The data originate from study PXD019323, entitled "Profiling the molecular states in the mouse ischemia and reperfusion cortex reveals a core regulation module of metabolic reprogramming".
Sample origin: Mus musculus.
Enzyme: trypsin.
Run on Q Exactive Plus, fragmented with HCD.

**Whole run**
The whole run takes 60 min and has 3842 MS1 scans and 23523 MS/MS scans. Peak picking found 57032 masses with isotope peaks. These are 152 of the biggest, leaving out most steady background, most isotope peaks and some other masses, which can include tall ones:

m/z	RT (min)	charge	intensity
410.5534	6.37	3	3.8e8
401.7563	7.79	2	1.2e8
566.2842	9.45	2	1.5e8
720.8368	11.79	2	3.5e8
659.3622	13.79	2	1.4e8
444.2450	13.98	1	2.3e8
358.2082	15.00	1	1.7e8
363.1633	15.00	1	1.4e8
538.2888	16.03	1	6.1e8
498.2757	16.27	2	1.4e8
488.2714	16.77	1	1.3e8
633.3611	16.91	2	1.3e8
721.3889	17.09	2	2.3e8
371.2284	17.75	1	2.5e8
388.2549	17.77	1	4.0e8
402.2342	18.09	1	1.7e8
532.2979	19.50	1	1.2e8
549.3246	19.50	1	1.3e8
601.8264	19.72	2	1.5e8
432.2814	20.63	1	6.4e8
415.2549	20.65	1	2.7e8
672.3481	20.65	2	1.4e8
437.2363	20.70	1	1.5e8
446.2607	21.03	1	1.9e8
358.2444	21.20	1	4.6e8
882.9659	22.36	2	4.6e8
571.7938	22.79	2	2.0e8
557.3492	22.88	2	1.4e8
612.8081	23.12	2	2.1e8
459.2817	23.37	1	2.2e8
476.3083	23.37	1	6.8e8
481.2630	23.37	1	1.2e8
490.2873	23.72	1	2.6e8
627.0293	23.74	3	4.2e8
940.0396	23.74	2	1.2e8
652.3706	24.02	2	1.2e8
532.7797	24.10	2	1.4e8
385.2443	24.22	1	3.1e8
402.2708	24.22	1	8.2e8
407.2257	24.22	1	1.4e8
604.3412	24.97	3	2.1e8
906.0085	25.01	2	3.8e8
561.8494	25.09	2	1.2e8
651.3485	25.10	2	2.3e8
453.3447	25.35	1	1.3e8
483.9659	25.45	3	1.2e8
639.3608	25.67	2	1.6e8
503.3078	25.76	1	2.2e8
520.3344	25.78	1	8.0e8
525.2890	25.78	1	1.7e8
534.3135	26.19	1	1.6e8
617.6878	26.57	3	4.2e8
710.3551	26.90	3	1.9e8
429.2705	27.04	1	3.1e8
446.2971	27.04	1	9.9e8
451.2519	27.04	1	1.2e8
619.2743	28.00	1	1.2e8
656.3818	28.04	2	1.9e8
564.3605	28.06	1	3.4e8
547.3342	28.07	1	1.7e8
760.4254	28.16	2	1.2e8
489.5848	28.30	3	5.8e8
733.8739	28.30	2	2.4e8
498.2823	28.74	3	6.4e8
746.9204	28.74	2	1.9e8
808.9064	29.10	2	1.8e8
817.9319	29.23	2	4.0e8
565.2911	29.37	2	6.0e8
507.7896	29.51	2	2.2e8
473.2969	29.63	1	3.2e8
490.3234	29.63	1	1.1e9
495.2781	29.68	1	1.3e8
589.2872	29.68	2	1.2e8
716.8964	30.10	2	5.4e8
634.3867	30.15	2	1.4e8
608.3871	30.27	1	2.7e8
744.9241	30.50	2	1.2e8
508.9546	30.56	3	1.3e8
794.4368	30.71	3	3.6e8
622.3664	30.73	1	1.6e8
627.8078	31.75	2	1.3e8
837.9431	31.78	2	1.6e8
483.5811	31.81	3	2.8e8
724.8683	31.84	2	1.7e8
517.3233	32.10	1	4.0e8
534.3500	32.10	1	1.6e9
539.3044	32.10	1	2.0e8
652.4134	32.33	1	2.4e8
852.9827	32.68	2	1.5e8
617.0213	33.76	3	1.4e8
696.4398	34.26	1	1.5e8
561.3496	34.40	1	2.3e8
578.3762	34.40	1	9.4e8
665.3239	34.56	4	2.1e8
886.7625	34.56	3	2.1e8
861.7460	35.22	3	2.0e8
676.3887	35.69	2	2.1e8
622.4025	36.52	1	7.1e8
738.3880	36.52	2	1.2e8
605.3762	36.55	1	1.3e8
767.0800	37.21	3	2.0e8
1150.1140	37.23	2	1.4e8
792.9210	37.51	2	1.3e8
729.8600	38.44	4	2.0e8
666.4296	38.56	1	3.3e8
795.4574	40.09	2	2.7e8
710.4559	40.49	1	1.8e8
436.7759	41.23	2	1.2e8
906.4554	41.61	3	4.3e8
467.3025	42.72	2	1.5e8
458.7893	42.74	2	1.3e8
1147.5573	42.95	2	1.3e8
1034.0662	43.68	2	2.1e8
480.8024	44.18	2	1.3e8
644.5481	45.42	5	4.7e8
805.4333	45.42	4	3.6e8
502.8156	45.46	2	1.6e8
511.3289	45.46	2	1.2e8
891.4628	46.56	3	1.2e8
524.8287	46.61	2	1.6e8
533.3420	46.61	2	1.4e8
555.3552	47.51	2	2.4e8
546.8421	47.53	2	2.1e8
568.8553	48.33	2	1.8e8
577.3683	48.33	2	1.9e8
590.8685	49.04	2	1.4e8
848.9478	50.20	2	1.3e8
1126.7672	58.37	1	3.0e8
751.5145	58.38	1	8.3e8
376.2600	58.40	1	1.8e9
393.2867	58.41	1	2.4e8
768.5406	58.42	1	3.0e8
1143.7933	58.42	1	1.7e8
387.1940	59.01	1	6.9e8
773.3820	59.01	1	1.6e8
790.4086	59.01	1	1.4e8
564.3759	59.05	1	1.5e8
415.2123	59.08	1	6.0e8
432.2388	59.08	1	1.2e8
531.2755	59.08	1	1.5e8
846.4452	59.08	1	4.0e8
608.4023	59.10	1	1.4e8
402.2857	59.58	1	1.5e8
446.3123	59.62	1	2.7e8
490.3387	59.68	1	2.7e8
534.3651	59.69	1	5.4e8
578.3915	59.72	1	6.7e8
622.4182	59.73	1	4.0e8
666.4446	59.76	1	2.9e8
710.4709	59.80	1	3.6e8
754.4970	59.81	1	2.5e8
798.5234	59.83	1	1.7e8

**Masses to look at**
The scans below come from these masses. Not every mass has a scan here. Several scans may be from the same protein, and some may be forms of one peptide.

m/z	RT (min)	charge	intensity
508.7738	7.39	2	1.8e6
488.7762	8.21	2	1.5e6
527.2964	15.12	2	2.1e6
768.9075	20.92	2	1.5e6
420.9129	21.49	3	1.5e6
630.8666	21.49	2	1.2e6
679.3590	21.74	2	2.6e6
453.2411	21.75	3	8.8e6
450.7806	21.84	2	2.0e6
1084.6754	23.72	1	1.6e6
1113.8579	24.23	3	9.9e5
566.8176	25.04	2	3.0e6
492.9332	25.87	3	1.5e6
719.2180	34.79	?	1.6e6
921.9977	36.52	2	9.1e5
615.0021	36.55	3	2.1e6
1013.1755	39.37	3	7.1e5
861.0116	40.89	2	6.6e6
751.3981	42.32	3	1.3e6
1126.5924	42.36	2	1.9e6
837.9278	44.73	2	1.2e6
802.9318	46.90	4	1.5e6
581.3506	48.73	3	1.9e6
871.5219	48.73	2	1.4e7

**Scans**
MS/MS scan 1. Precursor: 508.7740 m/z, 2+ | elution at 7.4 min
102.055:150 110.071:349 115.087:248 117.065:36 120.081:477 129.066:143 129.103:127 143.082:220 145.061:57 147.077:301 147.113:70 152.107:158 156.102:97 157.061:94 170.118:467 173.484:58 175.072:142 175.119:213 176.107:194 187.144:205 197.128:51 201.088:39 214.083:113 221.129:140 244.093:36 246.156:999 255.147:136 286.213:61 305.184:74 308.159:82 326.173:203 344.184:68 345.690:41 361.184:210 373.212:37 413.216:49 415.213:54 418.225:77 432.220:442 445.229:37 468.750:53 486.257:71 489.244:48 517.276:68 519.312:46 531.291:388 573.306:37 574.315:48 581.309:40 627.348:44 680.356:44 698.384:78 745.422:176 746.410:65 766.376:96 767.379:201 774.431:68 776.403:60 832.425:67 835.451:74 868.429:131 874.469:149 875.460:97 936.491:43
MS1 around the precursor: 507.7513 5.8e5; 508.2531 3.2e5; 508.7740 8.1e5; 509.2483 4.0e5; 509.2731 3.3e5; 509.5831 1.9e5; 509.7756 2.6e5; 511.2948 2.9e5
Candidates, best first: {"AAEK(hib)VADAR": "highly likely"}
From: V-type proton ATPase subunit G 2 (Atp6v1g2, Q9WTT4)
What each peak is: 246.156 (y2) | 432.220 (y4) | 531.291 (y5) | 115.087 (a2) | 143.082 (b2) | 175.119 (y1) | 361.184 (y3) | 745.422 (y6) | 102.055 (Imm-E) | 874.469 (y7) | 486.257 (b4) | 373.212 (y6++)

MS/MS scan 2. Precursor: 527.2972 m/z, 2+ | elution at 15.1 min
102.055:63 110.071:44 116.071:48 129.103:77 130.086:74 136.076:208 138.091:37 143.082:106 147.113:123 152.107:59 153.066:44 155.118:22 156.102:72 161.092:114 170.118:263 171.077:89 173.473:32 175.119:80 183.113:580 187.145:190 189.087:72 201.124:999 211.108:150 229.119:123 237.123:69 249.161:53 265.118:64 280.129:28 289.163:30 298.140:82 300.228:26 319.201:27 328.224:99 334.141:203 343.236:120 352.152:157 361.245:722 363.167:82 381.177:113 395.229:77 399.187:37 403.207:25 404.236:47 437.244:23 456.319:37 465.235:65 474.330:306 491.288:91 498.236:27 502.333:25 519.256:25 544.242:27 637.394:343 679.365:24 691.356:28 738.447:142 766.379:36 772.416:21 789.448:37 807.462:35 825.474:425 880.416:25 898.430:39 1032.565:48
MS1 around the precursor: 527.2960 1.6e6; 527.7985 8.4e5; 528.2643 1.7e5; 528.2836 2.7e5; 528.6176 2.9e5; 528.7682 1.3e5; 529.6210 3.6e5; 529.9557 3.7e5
Candidates, best first: {"EVSTYIK(hib)K": "highly likely"}
From: Elongation factor 1-alpha 1 (Eef1a1, P10126)
What each peak is: 201.124 (a2) | 361.245 (y2) | 825.474 (y6) | 637.394 (y4) | 474.330 (y3) | 136.076 (Imm-Y) | 334.141 (internal STY-H2O) | 352.152 (internal STY) | 211.108 (b2-H2O) | 738.447 (y5) | 147.113 (y1) | 229.119 (b2) | 343.236 (y2-H2O) | 161.092 (internal ST-CO) | 328.224 (internal IK(hib)) | 491.288 (internal YIK(hib)) | 171.077 (internal ST-H2O) | 298.140 (b3-H2O) | 129.103 (y1-H2O) | 130.086 (y1-NH3) | 189.087 (internal ST) | 237.123 (internal TY-CO) | 465.235 (internal STYI) | 265.118 (internal TY) | 102.055 (a1) | 404.236 (y6-H2O++) | 399.187 (b4-H2O) | 456.319 (y3-H2O) | 807.462 (y6-H2O) | 319.201 (y4++) | 300.228 (internal IK(hib)-CO)

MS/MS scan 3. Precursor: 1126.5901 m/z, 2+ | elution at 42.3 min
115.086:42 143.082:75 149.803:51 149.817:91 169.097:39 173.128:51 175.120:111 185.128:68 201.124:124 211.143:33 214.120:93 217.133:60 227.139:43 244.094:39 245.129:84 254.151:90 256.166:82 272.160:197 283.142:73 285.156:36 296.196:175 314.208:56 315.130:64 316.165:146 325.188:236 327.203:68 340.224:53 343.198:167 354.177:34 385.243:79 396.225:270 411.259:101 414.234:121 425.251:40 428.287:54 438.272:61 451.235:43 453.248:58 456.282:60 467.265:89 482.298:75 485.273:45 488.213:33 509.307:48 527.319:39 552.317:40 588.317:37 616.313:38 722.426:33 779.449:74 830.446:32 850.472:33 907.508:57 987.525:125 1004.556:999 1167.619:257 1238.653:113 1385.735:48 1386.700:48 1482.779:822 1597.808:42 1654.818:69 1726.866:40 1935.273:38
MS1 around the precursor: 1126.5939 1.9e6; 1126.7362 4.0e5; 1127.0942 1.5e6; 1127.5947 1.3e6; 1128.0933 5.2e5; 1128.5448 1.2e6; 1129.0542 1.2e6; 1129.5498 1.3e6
Candidates, best first: {"LSLAAAAGDPFAYPGAGGLYK(hib)R": "highly likely"}
From: SRC kinase signaling inhibitor 1 (Srcin1, A0A571BG39)
What each peak is: 1004.556 (y9) | 1482.779 (y13) | 1167.619 (y10) | 272.160 (internal SLA) | 296.196 (b3-H2O) | 343.198 (internal SLAA) | 316.165 (internal PFA) | 987.525 (y9-NH3) | 201.124 (b2) | 1238.653 (y11) | 175.120 (y1) | 214.120 (internal AAA) | 254.151 (internal SLA-H2O) | 245.129 (internal PF) | 256.166 (internal LAA) | 385.243 (b4) | 143.082 (internal AA) | 779.449 (y6) | 283.142 (internal PGAG) | 1654.818 (y15) | 327.203 (internal LAAA) | 185.128 (internal LA) | 315.130 (internal AAGD) | 438.272 (b5-H2O) | 456.282 (b5) | 217.133 (internal PF-CO) | 453.248 (internal PGAGGL) | 907.508 (y8) | 314.208 (b3) | 428.287 (a5) | 173.128 (a2) | 1385.735 (y12) | 509.307 (b6-H2O) | 115.086 (internal AA-CO) | 1597.808 (y14) | 552.317 (y3) | 527.319 (b6) | 244.094 (internal AGD) | 285.156 (internal AAAA) | 850.472 (y7) | 722.426 (y5)

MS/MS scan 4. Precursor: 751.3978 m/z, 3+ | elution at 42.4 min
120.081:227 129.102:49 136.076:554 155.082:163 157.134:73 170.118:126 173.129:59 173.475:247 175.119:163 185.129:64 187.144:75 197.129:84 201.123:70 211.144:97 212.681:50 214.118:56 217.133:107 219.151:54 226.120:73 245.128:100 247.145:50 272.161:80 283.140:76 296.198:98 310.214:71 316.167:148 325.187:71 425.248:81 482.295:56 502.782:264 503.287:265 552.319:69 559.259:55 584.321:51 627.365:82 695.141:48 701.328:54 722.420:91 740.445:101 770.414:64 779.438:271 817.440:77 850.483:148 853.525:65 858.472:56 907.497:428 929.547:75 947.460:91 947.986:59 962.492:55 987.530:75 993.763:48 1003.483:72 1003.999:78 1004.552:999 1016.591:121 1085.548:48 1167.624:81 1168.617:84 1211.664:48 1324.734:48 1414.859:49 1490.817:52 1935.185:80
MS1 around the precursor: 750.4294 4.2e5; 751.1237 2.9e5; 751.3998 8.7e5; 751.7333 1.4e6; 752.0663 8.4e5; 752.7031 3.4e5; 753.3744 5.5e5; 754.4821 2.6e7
Candidates, best first: {"LSLAAAAGDPFAYPGAGGLYK(hib)R": "about even"}
From: SRC kinase signaling inhibitor 1 (Srcin1, A0A571BG39), if the peptide is right
What each peak is: 1004.552 (y9) | 136.076 (Imm-Y) | 907.497 (y8) | 779.438 (y6) | 503.287 (y9++ M+1) | 502.782 (y9++) | 120.081 (Imm-F) | 155.082 (internal PG) | 175.119 (y1) | 850.483 (y7) | 316.167 (internal PFA) | 217.133 (internal PF-CO) | 245.128 (internal PF) | 296.198 (b3-H2O) | 722.420 (y5) | 1168.617 (y10 M+1) | 1167.624 (y10) | 272.161 (internal SLA) | 283.140 (internal PGAG) | 987.530 (y9-NH3) | 157.134 (internal LA-CO) | 226.120 (internal PGA) | 201.123 (b2) | 552.319 (y3) | 185.129 (internal LA) | 770.414 (b9) | 173.129 (a2) | 214.118 (internal AAA) | 584.321 (y10++) | 1085.548 (b12)

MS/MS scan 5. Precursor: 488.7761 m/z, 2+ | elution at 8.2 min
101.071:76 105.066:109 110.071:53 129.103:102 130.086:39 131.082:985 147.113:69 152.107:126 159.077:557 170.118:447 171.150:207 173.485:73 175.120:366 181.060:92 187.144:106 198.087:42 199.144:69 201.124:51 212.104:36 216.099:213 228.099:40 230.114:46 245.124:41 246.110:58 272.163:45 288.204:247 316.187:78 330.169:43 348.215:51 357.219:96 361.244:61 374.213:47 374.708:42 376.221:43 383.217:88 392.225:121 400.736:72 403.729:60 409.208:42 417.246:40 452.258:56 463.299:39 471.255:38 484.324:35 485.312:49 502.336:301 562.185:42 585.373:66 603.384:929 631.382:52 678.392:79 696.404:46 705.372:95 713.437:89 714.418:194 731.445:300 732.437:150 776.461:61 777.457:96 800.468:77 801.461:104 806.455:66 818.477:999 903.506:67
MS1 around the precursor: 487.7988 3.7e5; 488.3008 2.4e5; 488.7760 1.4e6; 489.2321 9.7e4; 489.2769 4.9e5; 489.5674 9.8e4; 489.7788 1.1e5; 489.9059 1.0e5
Candidates, best first: {"SASQTK(hib)LR": "highly likely"}
From: SRC kinase signaling inhibitor 1 (Srcin1, A0A571BG39)
What each peak is: 818.477 (y6) | 131.082 (a2) | 603.384 (y4) | 159.077 (b2) | 175.120 (y1) | 502.336 (y3) | 731.445 (y5) | 288.204 (y2) | 216.099 (internal SQ) | 714.418 (y5-NH3) | 357.219 (y5-H2O++) | 713.437 (y5-H2O) | 316.187 (internal TK(hib)) | 800.468 (y6-H2O) | 101.071 (Imm-Q) | 400.736 (y6-H2O++) | 585.373 (y4-H2O) | 246.110 (b3) | 485.312 (y3-NH3) | 230.114 (internal QT) | 198.087 (internal SQ-H2O) | 228.099 (b3-H2O) | 212.104 (internal QT-H2O) | 484.324 (y3-H2O)

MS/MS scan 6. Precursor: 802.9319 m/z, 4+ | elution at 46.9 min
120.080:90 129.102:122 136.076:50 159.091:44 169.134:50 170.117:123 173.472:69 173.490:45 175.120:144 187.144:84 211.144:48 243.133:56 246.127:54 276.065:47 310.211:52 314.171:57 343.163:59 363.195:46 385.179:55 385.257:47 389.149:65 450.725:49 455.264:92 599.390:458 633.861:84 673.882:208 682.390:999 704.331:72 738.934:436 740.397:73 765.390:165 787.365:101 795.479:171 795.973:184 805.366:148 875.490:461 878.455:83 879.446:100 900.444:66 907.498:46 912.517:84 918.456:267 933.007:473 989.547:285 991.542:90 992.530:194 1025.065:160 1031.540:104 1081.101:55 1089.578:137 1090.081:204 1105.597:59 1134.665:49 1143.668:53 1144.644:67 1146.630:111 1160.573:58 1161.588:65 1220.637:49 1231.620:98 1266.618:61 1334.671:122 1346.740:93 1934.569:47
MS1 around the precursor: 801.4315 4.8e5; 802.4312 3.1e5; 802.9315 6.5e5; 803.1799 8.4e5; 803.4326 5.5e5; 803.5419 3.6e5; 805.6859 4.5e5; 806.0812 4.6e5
Candidates, best first: {"KDGSASGTTLLEALDC(cam)ILPPTRPTDK(hib)PLR": "highly likely"}
From: Elongation factor 1-alpha 1 (Eef1a1, P10126)
What each peak is: 682.390 (y11++) | 933.007 (y15++) | 875.490 (y14++) | 599.390 (y4) | 738.934 (y12++) | 989.547 (y16++) | 918.456 (b10) | 673.882 (y11-NH3++) | 1090.081 (y18++ M+1) | 795.973 (y13++ M+1) | 795.479 (y13++) | 1025.065 (y17++) | 805.366 (b9) | 175.120 (y1) | 1089.578 (y18++) | 1031.540 (b11) | 787.365 (b9-H2O) | 1231.620 (b13) | 1346.740 (y11-NH3) | 455.264 (y11+++) | 633.861 (y10++) | 912.517 (y7) | 900.444 (b10-H2O) | 389.149 (internal LDC(cam)) | 1160.573 (b12) | 314.171 (internal LEA) | 243.133 (internal LE) | 450.725 (b10-H2O++) | 211.144 (internal LP) | 385.257 (y3) | 276.065 (internal DC(cam))

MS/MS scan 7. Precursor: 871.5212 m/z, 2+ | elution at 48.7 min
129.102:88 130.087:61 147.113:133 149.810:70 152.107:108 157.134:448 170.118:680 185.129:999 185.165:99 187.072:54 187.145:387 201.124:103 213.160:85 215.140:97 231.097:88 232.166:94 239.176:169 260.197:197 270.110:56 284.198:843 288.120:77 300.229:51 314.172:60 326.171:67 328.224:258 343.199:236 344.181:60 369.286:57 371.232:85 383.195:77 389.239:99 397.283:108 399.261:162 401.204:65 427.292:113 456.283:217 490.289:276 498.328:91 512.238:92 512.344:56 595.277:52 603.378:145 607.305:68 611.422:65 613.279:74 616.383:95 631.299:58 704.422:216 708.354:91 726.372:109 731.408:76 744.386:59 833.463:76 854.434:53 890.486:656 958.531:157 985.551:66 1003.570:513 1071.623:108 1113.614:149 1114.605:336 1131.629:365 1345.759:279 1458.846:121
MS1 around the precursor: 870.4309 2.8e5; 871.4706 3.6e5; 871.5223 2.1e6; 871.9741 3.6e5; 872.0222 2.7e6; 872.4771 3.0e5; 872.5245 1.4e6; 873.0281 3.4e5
Candidates, best first: {"ALVLK(hib)QLGETLTELK": "highly likely"}
From: SRC kinase signaling inhibitor 1 (Srcin1, A0A571BG39)
What each peak is: 185.129 (b2) | 284.198 (b3) | 890.486 (y8) | 1003.570 (y9) | 157.134 (a2) | 187.145 (internal TL-CO) | 1131.629 (y10) | 1114.605 (y10-NH3) | 1345.759 (y11) | 490.289 (y4) | 328.224 (internal LK(hib)) | 343.199 (internal K(hib)Q) | 456.283 (internal LK(hib)Q) | 704.422 (y6) | 260.197 (y2) | 1113.614 (y10-H2O) | 603.378 (y5) | 147.113 (y1) | 1458.846 (y12) | 427.292 (internal VLK(hib)) | 397.283 (b4) | 389.239 (y3) | 185.165 (internal LV-CO) | 215.140 (internal TL) | 129.102 (y1-H2O) | 231.097 (internal ET) | 213.160 (internal LV) | 371.232 (y3-H2O) | 288.120 (internal GET) | 833.463 (y7) | 326.171 (internal ETL-H2O) | 985.551 (y9-H2O) | 401.204 (internal LGET) | 130.087 (y1-NH3) | 344.181 (internal ETL) | 369.286 (a4) | 270.110 (internal GET-H2O) | 187.072 (internal GE) | 300.229 (internal LK(hib)-CO)

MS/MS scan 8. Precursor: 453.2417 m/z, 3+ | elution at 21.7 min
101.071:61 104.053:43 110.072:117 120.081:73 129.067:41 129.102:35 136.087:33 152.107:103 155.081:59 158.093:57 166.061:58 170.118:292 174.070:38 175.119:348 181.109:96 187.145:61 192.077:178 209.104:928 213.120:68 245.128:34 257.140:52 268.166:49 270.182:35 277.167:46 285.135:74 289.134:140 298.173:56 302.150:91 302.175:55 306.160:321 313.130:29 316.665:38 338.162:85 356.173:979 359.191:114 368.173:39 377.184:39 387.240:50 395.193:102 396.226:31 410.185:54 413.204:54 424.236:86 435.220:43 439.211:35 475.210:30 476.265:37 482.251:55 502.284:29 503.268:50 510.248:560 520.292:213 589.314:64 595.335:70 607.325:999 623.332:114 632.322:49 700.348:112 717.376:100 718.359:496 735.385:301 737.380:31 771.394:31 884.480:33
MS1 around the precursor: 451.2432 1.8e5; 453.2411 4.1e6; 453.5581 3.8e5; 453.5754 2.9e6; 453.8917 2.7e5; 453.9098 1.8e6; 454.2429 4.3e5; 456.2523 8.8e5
Candidates, best first: {"AHFPGLQSK(hib)MR": "highly likely"}
From: SRC kinase signaling inhibitor 1 (Srcin1, A0A571BG39)
What each peak is: 607.325 (y4) | 356.173 (b3) | 209.104 (b2) | 510.248 (b5) | 718.359 (y5-NH3) | 175.119 (y1) | 306.160 (y2) | 735.385 (y5) | 520.292 (y3) | 289.134 (y2-NH3) | 110.072 (Imm-H) | 623.332 (b6) | 359.191 (y5-H2O++) | 717.376 (y5-H2O) | 181.109 (a2) | 302.150 (internal FPG) | 338.162 (b3-H2O) | 285.135 (internal HF) | 120.081 (Imm-F) | 595.335 (a6) | 589.314 (y4-H2O) | 101.071 (Imm-Q) | 155.081 (internal PG) | 158.093 (y1-NH3) | 482.251 (a5) | 257.140 (internal HF-CO) | 503.268 (y3-NH3) | 268.166 (internal PGL) | 435.220 (b4-H2O) | 104.053 (Imm-M) | 439.211 (internal HFPG) | 245.128 (internal FP) | 396.226 (internal PGLQ) | 502.284 (y3-H2O)

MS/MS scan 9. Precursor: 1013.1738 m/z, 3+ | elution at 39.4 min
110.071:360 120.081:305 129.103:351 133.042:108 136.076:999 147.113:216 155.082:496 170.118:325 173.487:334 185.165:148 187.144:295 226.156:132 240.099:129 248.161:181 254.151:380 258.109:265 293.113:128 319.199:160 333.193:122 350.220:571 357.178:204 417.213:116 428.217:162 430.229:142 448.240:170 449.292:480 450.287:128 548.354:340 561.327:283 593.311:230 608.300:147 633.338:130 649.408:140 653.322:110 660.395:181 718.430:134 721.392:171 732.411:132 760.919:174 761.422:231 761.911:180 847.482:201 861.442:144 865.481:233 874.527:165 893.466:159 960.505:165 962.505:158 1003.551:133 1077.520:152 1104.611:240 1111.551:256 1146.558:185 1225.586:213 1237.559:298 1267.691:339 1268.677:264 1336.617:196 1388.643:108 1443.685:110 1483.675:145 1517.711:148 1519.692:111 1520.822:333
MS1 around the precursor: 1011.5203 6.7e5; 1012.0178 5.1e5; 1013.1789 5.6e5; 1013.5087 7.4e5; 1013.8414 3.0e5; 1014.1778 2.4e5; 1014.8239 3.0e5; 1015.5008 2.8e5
Candidates, best first: {"VIHVVTSEMDNYEPGVYTEK(hib)VLEATK": "highly likely"}
From: Catenin alpha-1 (Ctnna1, P26231)
What each peak is: 136.076 (Imm-Y) | 350.220 (b3) | 155.082 (internal PG) | 449.292 (b4) | 254.151 (internal PGV) | 110.071 (Imm-H) | 129.103 (y1-H2O) | 548.354 (b5) | 1267.691 (y10) | 1520.822 (y13) | 561.327 (y5) | 1111.551 (b10) | 1104.611 (y9) | 865.481 (b8) | 761.422 (y13++ M+1) | 147.113 (y1) | 1225.586 (b11) | 847.482 (b8-H2O) | 660.395 (y6) | 248.161 (y2) | 760.919 (y13++) | 448.240 (y4) | 874.527 (y7) | 319.199 (y3) | 185.165 (a2) | 1517.711 (b13) | 430.229 (y4-H2O) | 649.408 (b6) | 718.430 (b7-H2O) | 1003.551 (y8) | 293.113 (internal YE) | 417.213 (internal PGVY) | 1388.643 (b12)

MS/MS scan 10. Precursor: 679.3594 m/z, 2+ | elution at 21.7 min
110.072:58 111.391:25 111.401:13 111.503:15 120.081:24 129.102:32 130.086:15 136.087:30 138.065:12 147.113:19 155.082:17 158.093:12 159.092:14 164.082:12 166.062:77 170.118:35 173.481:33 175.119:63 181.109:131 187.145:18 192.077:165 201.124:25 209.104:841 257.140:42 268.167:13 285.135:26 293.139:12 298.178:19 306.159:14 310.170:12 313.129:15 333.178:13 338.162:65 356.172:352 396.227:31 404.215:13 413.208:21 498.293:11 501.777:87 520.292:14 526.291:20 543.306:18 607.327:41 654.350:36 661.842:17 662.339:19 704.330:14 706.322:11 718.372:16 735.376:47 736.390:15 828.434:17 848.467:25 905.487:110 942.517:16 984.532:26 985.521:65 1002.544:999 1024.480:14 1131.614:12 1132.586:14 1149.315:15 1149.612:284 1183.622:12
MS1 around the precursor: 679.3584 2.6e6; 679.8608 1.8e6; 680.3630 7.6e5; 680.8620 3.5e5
The same neutral mass as scan 8, in a different charge state and at about the same time. Recurring here: that scan's b2, b3, y1, y2, y3 and y4.
Candidates, best first: {"AHFPGLQSK(hib)MR": "highly likely"}
From: SRC kinase signaling inhibitor 1 (Srcin1, A0A571BG39)
What each peak is: 1002.544 (y8) | 209.104 (b2) | 356.172 (b3) | 1149.612 (y9) | 181.109 (a2) | 905.487 (y7) | 501.777 (y8++) | 338.162 (b3-H2O) | 985.521 (y8-NH3) | 175.119 (y1) | 110.072 (Imm-H) | 257.140 (internal HF-CO) | 607.327 (y4) | 396.227 (internal PGLQ) | 984.532 (y8-H2O) | 285.135 (internal HF) | 848.467 (y6) | 120.081 (Imm-F) | 155.082 (internal PG) | 1132.586 (y9-NH3) | 520.292 (y3) | 306.159 (y2) | 268.167 (internal PGL) | 158.093 (y1-NH3)

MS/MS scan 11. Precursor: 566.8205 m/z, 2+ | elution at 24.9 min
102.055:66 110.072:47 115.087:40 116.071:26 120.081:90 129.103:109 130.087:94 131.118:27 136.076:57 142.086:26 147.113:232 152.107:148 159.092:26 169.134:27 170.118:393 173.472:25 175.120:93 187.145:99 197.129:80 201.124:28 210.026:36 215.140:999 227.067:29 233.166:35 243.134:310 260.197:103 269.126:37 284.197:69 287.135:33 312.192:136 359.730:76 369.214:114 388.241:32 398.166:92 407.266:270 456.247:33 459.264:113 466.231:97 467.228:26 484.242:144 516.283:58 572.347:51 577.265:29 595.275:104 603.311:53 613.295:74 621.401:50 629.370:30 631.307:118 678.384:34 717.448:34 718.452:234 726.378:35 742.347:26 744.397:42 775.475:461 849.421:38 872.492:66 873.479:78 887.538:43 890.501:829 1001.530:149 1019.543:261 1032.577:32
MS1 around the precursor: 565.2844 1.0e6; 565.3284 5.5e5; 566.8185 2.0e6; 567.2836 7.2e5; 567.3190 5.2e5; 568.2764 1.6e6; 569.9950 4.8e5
Candidates, best first: {"LEDGPK(hib)FLK": "highly likely"}
From: Elongation factor 1-alpha 1 (Eef1a1, P10126)
What each peak is: 215.140 (a2) | 890.501 (y7) | 775.475 (y6) | 243.134 (b2) | 407.266 (y3) | 1019.543 (y8) | 718.452 (y5) | 147.113 (y1) | 1001.530 (y8-H2O) | 484.242 (internal DGPK(hib)) | 312.192 (internal PK(hib)) | 369.214 (internal GPK(hib)) | 459.264 (internal PK(hib)F) | 129.103 (y1-H2O) | 260.197 (y2) | 130.087 (y1-NH3) | 120.081 (Imm-F) | 873.479 (y7-NH3) | 359.730 (y5++) | 284.197 (internal PK(hib)-CO) | 102.055 (Imm-E) | 872.492 (y7-H2O) | 516.283 (internal GPK(hib)F) | 572.347 (internal PK(hib)FL) | 621.401 (y4) | 388.241 (y6++)

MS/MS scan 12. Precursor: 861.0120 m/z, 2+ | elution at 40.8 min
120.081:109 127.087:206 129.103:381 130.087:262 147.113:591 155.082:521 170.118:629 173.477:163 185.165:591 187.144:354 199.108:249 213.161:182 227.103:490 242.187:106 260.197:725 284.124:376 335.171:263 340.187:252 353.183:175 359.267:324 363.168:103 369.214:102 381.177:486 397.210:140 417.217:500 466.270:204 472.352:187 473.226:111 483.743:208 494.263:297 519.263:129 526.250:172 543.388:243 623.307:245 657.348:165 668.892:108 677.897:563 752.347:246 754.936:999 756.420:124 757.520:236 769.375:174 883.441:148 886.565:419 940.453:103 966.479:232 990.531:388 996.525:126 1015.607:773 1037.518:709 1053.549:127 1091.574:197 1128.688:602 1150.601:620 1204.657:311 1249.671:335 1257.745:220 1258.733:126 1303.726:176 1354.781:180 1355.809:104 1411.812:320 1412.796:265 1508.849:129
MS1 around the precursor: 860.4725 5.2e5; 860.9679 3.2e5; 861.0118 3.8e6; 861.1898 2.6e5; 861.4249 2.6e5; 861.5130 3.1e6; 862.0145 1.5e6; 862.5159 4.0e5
Candidates, best first: {"LVPGPELEEK(hib)ALVLK": "highly likely"}
From: SRC kinase signaling inhibitor 1 (Srcin1, A0A571BG39)
What each peak is: 754.936 (y13++) | 1015.607 (y8) | 260.197 (y2) | 1128.688 (y9) | 147.113 (y1) | 185.165 (a2) | 677.897 (y11++) | 155.082 (internal PG) | 227.103 (internal PE) | 381.177 (internal PGPE) | 886.565 (y7) | 129.103 (y1-H2O) | 284.124 (internal GPE) | 1249.671 (b11) | 359.267 (y3) | 1411.812 (y12) | 494.263 (internal PGPEL) | 130.087 (y1-NH3) | 340.187 (internal PEL) | 199.108 (internal PE-CO) | 623.307 (internal PGPELE) | 543.388 (y5) | 757.520 (y6) | 1257.745 (y10) | 127.087 (internal PG-CO) | 472.352 (y4) | 213.161 (b2) | 1354.781 (y11) | 397.210 (internal GPEL) | 1508.849 (y13) | 473.226 (internal EEK(hib)) | 668.892 (y11-H2O++) | 242.187 (y2-H2O)

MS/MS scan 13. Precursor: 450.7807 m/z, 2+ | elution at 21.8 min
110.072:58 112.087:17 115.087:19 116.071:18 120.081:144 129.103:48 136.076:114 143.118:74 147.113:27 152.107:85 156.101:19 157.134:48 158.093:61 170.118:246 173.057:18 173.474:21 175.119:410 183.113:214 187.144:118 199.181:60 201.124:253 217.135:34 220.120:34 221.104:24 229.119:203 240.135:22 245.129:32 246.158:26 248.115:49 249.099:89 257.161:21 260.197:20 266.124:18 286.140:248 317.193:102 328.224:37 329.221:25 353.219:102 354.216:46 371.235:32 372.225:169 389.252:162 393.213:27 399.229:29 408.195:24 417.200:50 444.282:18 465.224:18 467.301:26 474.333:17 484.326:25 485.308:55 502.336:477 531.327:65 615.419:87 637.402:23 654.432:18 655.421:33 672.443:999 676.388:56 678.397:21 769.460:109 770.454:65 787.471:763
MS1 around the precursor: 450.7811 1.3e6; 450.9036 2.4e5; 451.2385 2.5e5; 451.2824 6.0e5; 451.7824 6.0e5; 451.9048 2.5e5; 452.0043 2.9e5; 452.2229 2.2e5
Candidates, best first: {"LDGLLK(hib)R": "highly likely"}
From: SRC kinase signaling inhibitor 1 (Srcin1, A0A571BG39)
What each peak is: 672.443 (y5) | 787.471 (y6) | 502.336 (y3) | 175.119 (y1) | 201.124 (a2) | 286.140 (b3) | 229.119 (b2) | 372.225 (y2-NH3) | 389.252 (y2) | 769.460 (y6-H2O) | 615.419 (y4) | 158.093 (y1-NH3) | 485.308 (y3-NH3) | 328.224 (internal LK(hib)) | 655.421 (y5-NH3) | 399.229 (b4) | 484.326 (y3-H2O) | 173.057 (internal DG) | 112.087 (Imm-R-NH3)

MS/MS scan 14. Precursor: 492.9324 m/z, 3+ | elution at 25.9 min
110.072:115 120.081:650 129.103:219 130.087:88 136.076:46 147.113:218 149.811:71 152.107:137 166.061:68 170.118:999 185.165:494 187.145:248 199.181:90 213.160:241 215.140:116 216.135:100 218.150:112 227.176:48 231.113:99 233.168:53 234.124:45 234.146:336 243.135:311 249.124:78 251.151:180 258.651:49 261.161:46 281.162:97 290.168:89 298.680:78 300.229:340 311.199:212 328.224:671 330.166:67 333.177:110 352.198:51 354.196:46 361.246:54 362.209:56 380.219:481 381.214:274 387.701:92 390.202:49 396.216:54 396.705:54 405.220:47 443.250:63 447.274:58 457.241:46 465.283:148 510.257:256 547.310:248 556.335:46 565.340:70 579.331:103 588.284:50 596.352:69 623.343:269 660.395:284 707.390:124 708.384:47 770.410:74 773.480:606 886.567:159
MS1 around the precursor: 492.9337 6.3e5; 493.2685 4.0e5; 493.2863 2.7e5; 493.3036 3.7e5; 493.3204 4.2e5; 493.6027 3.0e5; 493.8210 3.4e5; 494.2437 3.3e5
Candidates, best first: {"IHK(hib)NQFLEFSK": "highly likely"}
From: Carbonic anhydrase 4 (Ca4, Q64444)
What each peak is: 120.081 (Imm-F) | 234.146 (y2) | 381.214 (y3) | 623.343 (y5) | 510.257 (y4) | 129.103 (y1-H2O) | 147.113 (y1) | 251.151 (b2) | 465.283 (b3) | 707.390 (b5) | 110.072 (Imm-H) | 579.331 (b4) | 216.135 (y2-H2O) | 281.162 (b4-H2O++) | 290.168 (b4++) | 130.087 (y1-NH3) | 770.410 (y6) | 447.274 (b3-H2O) | 390.202 (internal FLE) | 457.241 (internal K(hib)NQ) | 354.196 (b5++)

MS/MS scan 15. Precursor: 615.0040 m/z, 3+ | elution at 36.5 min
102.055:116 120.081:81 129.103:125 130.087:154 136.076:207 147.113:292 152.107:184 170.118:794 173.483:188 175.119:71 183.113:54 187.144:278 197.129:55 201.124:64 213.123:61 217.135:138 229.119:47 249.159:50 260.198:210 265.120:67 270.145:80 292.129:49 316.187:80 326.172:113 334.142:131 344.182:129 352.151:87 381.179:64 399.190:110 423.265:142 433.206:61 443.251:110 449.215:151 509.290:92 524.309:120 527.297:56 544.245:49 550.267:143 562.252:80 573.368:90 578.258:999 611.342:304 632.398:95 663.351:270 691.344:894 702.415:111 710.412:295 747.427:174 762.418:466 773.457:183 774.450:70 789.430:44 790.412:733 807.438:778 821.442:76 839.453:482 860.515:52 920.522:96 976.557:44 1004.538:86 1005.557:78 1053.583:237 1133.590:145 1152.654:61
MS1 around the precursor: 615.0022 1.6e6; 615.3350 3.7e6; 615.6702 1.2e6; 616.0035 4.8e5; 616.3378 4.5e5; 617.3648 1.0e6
Candidates, best first: {"RYEEIVK(hib)EVSTYIK": "highly likely"}
From: Elongation factor 1-alpha 1 (Eef1a1, P10126)
What each peak is: 578.258 (b4) | 691.344 (b5) | 790.412 (b6) | 839.453 (y7) | 762.418 (y12++) | 611.342 (y5) | 710.412 (y6) | 147.113 (y1) | 663.351 (a5) | 1053.583 (y8) | 260.198 (y2) | 136.076 (Imm-Y) | 130.087 (y1-NH3) | 449.215 (b3) | 1133.590 (b8) | 550.267 (a4) | 423.265 (y3) | 334.142 (internal STY-H2O) | 344.182 (internal K(hib)E) | 129.103 (y1-H2O) | 524.309 (y4) | 102.055 (Imm-E) | 326.172 (internal K(hib)E-H2O) | 443.251 (internal VK(hib)E) | 352.151 (internal STY) | 1004.538 (b7) | 316.187 (internal K(hib)E-CO) | 821.442 (y7-H2O) | 265.120 (internal TY) | 201.124 (internal EV-CO) | 1152.654 (y9) | 527.297 (y8++) | 229.119 (internal EV)

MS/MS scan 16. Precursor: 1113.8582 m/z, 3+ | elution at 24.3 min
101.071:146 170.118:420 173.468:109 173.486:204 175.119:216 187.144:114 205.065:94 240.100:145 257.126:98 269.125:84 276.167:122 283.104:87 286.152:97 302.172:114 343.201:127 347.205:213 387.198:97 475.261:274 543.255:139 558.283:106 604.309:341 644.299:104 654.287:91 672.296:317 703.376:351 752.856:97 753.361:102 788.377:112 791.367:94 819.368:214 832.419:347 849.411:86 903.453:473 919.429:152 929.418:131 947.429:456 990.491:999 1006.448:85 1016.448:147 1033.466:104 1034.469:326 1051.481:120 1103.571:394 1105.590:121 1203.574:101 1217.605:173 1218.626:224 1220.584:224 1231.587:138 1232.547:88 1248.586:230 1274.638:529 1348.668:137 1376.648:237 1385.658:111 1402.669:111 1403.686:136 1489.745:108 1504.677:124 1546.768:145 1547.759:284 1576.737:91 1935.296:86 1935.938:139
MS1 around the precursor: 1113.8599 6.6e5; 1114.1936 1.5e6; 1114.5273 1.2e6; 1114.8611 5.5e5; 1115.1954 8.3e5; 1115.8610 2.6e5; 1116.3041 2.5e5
Candidates, best first: {"EREQEFQSK(hib)QQAAM(ox)GSQGNLSAEVEQATR": "highly likely"}
From: V-type proton ATPase subunit G 2 (Atp6v1g2, Q9WTT4)
What each peak is: 990.491 (y9) | 1274.638 (y12) | 903.453 (y8) | 947.429 (b7) | 1103.571 (y10) | 703.376 (y6) | 832.419 (y7) | 604.309 (y5) | 1034.469 (b8) | 672.296 (b5) | 475.261 (y4) | 1376.648 (b10) | 1248.586 (b9) | 175.119 (y1) | 819.368 (b6) | 347.205 (y3) | 1217.605 (y11) | 919.429 (a7) | 1016.448 (b8-H2O) | 101.071 (Imm-Q) | 1546.768 (y15) | 543.255 (b4) | 929.418 (b7-H2O) | 343.201 (internal K(hib)Q) | 276.167 (y2) | 302.172 (internal SK(hib)) | 788.377 (b12++) | 1385.658 (y13-NH3) | 1489.745 (y14) | 644.299 (a5) | 1033.466 (b17++) | 753.361 (b11++ M+1) | 257.126 (internal QQ) | 286.152 (b2) | 387.198 (a3) | 752.856 (b11++) | 205.065 (internal M(ox)G) | 791.367 (a6) | 654.287 (b5-H2O) | 269.125 (b2-NH3)

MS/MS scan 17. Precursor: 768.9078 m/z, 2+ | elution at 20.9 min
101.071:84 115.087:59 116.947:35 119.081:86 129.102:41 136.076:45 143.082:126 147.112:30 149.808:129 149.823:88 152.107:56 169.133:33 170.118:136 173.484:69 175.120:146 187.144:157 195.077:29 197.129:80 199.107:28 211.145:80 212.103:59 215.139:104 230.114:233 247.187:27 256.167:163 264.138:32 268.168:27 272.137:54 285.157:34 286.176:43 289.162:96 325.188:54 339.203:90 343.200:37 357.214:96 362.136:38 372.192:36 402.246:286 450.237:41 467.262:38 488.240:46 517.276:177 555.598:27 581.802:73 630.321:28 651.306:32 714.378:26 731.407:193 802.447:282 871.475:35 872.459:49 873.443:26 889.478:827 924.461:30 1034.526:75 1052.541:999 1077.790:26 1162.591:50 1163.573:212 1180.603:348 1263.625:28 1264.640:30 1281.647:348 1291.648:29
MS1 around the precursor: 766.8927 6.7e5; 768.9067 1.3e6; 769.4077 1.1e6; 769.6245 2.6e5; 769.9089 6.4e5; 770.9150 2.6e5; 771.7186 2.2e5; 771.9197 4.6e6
Candidates, best first: {"AALTQYSAK(hib)DINR": "highly likely"}
From: SRC kinase signaling inhibitor 1 (Srcin1, A0A571BG39)
What each peak is: 1052.541 (y8) | 889.478 (y7) | 1180.603 (y9) | 1281.647 (y10) | 402.246 (y3) | 802.447 (y6) | 230.114 (internal TQ) | 1163.573 (y9-NH3) | 731.407 (y5) | 517.276 (y4) | 256.167 (b3) | 187.144 (internal LT-CO) | 175.120 (y1) | 143.082 (b2) | 215.139 (internal LT) | 289.162 (y2) | 357.214 (b4) | 339.203 (b4-H2O) | 101.071 (Imm-Q) | 197.129 (internal LT-H2O) | 1034.526 (y8-H2O) | 581.802 (y9-H2O++) | 212.103 (internal TQ-H2O) | 115.087 (a2) | 325.188 (internal LTQ-H2O) | 272.137 (y2-NH3) | 1162.591 (y9-H2O) | 488.240 (internal SAK(hib)D) | 136.076 (Imm-Y) | 286.176 (internal AK(hib)) | 467.262 (b5-H2O) | 343.200 (internal LTQ) | 871.475 (y7-H2O) | 630.321 (b6-H2O) | 714.378 (y5-NH3)

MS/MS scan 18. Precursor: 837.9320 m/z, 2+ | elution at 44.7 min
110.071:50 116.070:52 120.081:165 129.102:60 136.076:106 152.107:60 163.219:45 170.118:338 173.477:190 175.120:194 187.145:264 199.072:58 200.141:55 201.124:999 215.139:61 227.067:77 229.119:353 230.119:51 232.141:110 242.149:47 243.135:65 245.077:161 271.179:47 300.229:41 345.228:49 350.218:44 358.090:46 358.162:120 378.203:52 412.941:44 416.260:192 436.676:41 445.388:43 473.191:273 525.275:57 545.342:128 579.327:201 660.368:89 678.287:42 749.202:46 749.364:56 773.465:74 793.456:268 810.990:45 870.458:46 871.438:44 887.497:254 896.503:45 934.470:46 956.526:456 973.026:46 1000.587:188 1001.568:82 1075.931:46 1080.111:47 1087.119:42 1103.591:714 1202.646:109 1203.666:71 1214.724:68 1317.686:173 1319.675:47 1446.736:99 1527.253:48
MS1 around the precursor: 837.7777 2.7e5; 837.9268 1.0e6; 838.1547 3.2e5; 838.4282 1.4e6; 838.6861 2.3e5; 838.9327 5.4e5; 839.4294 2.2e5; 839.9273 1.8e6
Candidates, best first: {"DIEDVFYK(hib)YGAIR": "highly likely"}
From: Serine/arginine-rich splicing factor 1 (Srsf1, Q6PDM2)
What each peak is: 201.124 (a2) | 1103.591 (y8) | 956.526 (y7) | 229.119 (b2) | 473.191 (b4) | 793.456 (y6) | 579.327 (y5) | 175.120 (y1) | 416.260 (y4) | 1317.686 (y10) | 120.081 (Imm-F) | 245.077 (internal ED) | 358.162 (b3) | 1202.646 (y9) | 136.076 (Imm-Y) | 1446.736 (y11) | 227.067 (internal ED-H2O) | 243.135 (internal IE) | 215.139 (internal IE-CO) | 525.275 (internal FYK(hib)) | 378.203 (internal YK(hib)) | 271.179 (y2-NH3) | 242.149 (internal GAI)

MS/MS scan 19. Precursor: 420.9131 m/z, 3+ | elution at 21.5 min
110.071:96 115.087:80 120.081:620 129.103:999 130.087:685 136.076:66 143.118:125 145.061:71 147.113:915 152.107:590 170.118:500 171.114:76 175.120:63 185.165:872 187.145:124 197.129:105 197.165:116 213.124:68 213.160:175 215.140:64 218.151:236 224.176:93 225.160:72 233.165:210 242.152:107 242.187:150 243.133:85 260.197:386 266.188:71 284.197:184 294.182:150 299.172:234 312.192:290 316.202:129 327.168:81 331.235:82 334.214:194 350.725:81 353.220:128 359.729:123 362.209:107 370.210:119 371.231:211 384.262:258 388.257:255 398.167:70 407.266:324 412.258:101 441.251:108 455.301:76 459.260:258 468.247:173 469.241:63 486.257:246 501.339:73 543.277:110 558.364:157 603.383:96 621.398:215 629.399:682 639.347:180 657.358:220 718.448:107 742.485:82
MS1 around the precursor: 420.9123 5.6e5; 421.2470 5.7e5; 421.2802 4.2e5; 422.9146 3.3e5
Against scan 11, the neutral mass is about 128.09 Da heavier. Recurring here: scan 11's y1, y2, y3, y4, y5 and y5++. Shifted by that mass: that scan's b2 to 371.231 (b3 here).
Candidates, best first: {"KLEDGPK(hib)FLK": "highly likely"}
From: Elongation factor 1-alpha 1 (Eef1a1, P10126)
What each peak is: 129.103 (y1-H2O) | 147.113 (y1) | 130.087 (y1-NH3) | 120.081 (Imm-F) | 260.197 (y2) | 407.266 (y3) | 459.260 (internal PK(hib)F) | 486.257 (b4) | 621.398 (y4) | 371.231 (b3) | 468.247 (b4-H2O) | 242.187 (b2) | 353.220 (b3-H2O) | 359.729 (y5++) | 543.277 (b5) | 718.448 (y5) | 603.383 (y4-H2O) | 224.176 (b2-H2O) | 225.160 (b2-NH3)

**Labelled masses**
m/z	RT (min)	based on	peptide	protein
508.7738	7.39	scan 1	AAEK(hib)VADAR	Atp6v1g2
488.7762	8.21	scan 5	SASQTK(hib)LR	Srcin1
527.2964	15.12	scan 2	EVSTYIK(hib)K	Eef1a1
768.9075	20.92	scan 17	AALTQYSAK(hib)DINR	Srcin1
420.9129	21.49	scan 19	KLEDGPK(hib)FLK	Eef1a1
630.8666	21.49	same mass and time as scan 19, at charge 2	KLEDGPK(hib)FLK	Eef1a1
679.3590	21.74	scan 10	AHFPGLQSK(hib)MR	Srcin1
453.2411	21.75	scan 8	AHFPGLQSK(hib)MR	Srcin1
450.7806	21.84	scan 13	LDGLLK(hib)R	Srcin1
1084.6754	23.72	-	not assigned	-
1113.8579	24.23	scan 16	EREQEFQSK(hib)QQAAM(ox)GSQGNLSAEVEQATR	Atp6v1g2
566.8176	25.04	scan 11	LEDGPK(hib)FLK	Eef1a1
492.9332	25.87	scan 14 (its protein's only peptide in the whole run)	IHK(hib)NQFLEFSK	Ca4 (rests on one peptide)
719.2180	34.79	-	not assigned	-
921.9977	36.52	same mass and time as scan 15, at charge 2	RYEEIVK(hib)EVSTYIK	Eef1a1
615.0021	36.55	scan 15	RYEEIVK(hib)EVSTYIK	Eef1a1
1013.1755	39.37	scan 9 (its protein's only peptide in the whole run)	VIHVVTSEMDNYEPGVYTEK(hib)VLEATK	Ctnna1 (rests on one peptide)
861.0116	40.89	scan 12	LVPGPELEEK(hib)ALVLK	Srcin1
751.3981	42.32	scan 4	LSLAAAAGDPFAYPGAGGLYK(hib)R (only a guess)	Srcin1, if the peptide is right
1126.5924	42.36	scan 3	LSLAAAAGDPFAYPGAGGLYK(hib)R	Srcin1
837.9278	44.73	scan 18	DIEDVFYK(hib)YGAIR	Srsf1
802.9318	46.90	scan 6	KDGSASGTTLLEALDC(cam)ILPPTRPTDK(hib)PLR	Eef1a1
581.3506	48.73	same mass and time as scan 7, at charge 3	ALVLK(hib)QLGETLTELK	Srcin1
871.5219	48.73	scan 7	ALVLK(hib)QLGETLTELK	Srcin1

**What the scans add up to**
- Scans 1 and 16: 2 peptides of V-type proton ATPase subunit G 2 (Atp6v1g2, Q9WTT4). These scans cover residues 18-26 and 50-78 of its 118 residues.
- Scans 2, 6, 11, 15 and 19: 5 peptides of Elongation factor 1-alpha 1 (Eef1a1, P10126). These scans cover residues 166-180, 219-247 and 386-395 of its 462 residues.
- Scans 3, 5, 7, 8, 10, 12, 13 and 17: 7 peptides of SRC kinase signaling inhibitor 1 (Srcin1, A0A571BG39). These scans cover residues 172-179, 409-430, 754-789, 809-815 and 921-933 of its 1357 residues. Scan 4 may belong here too.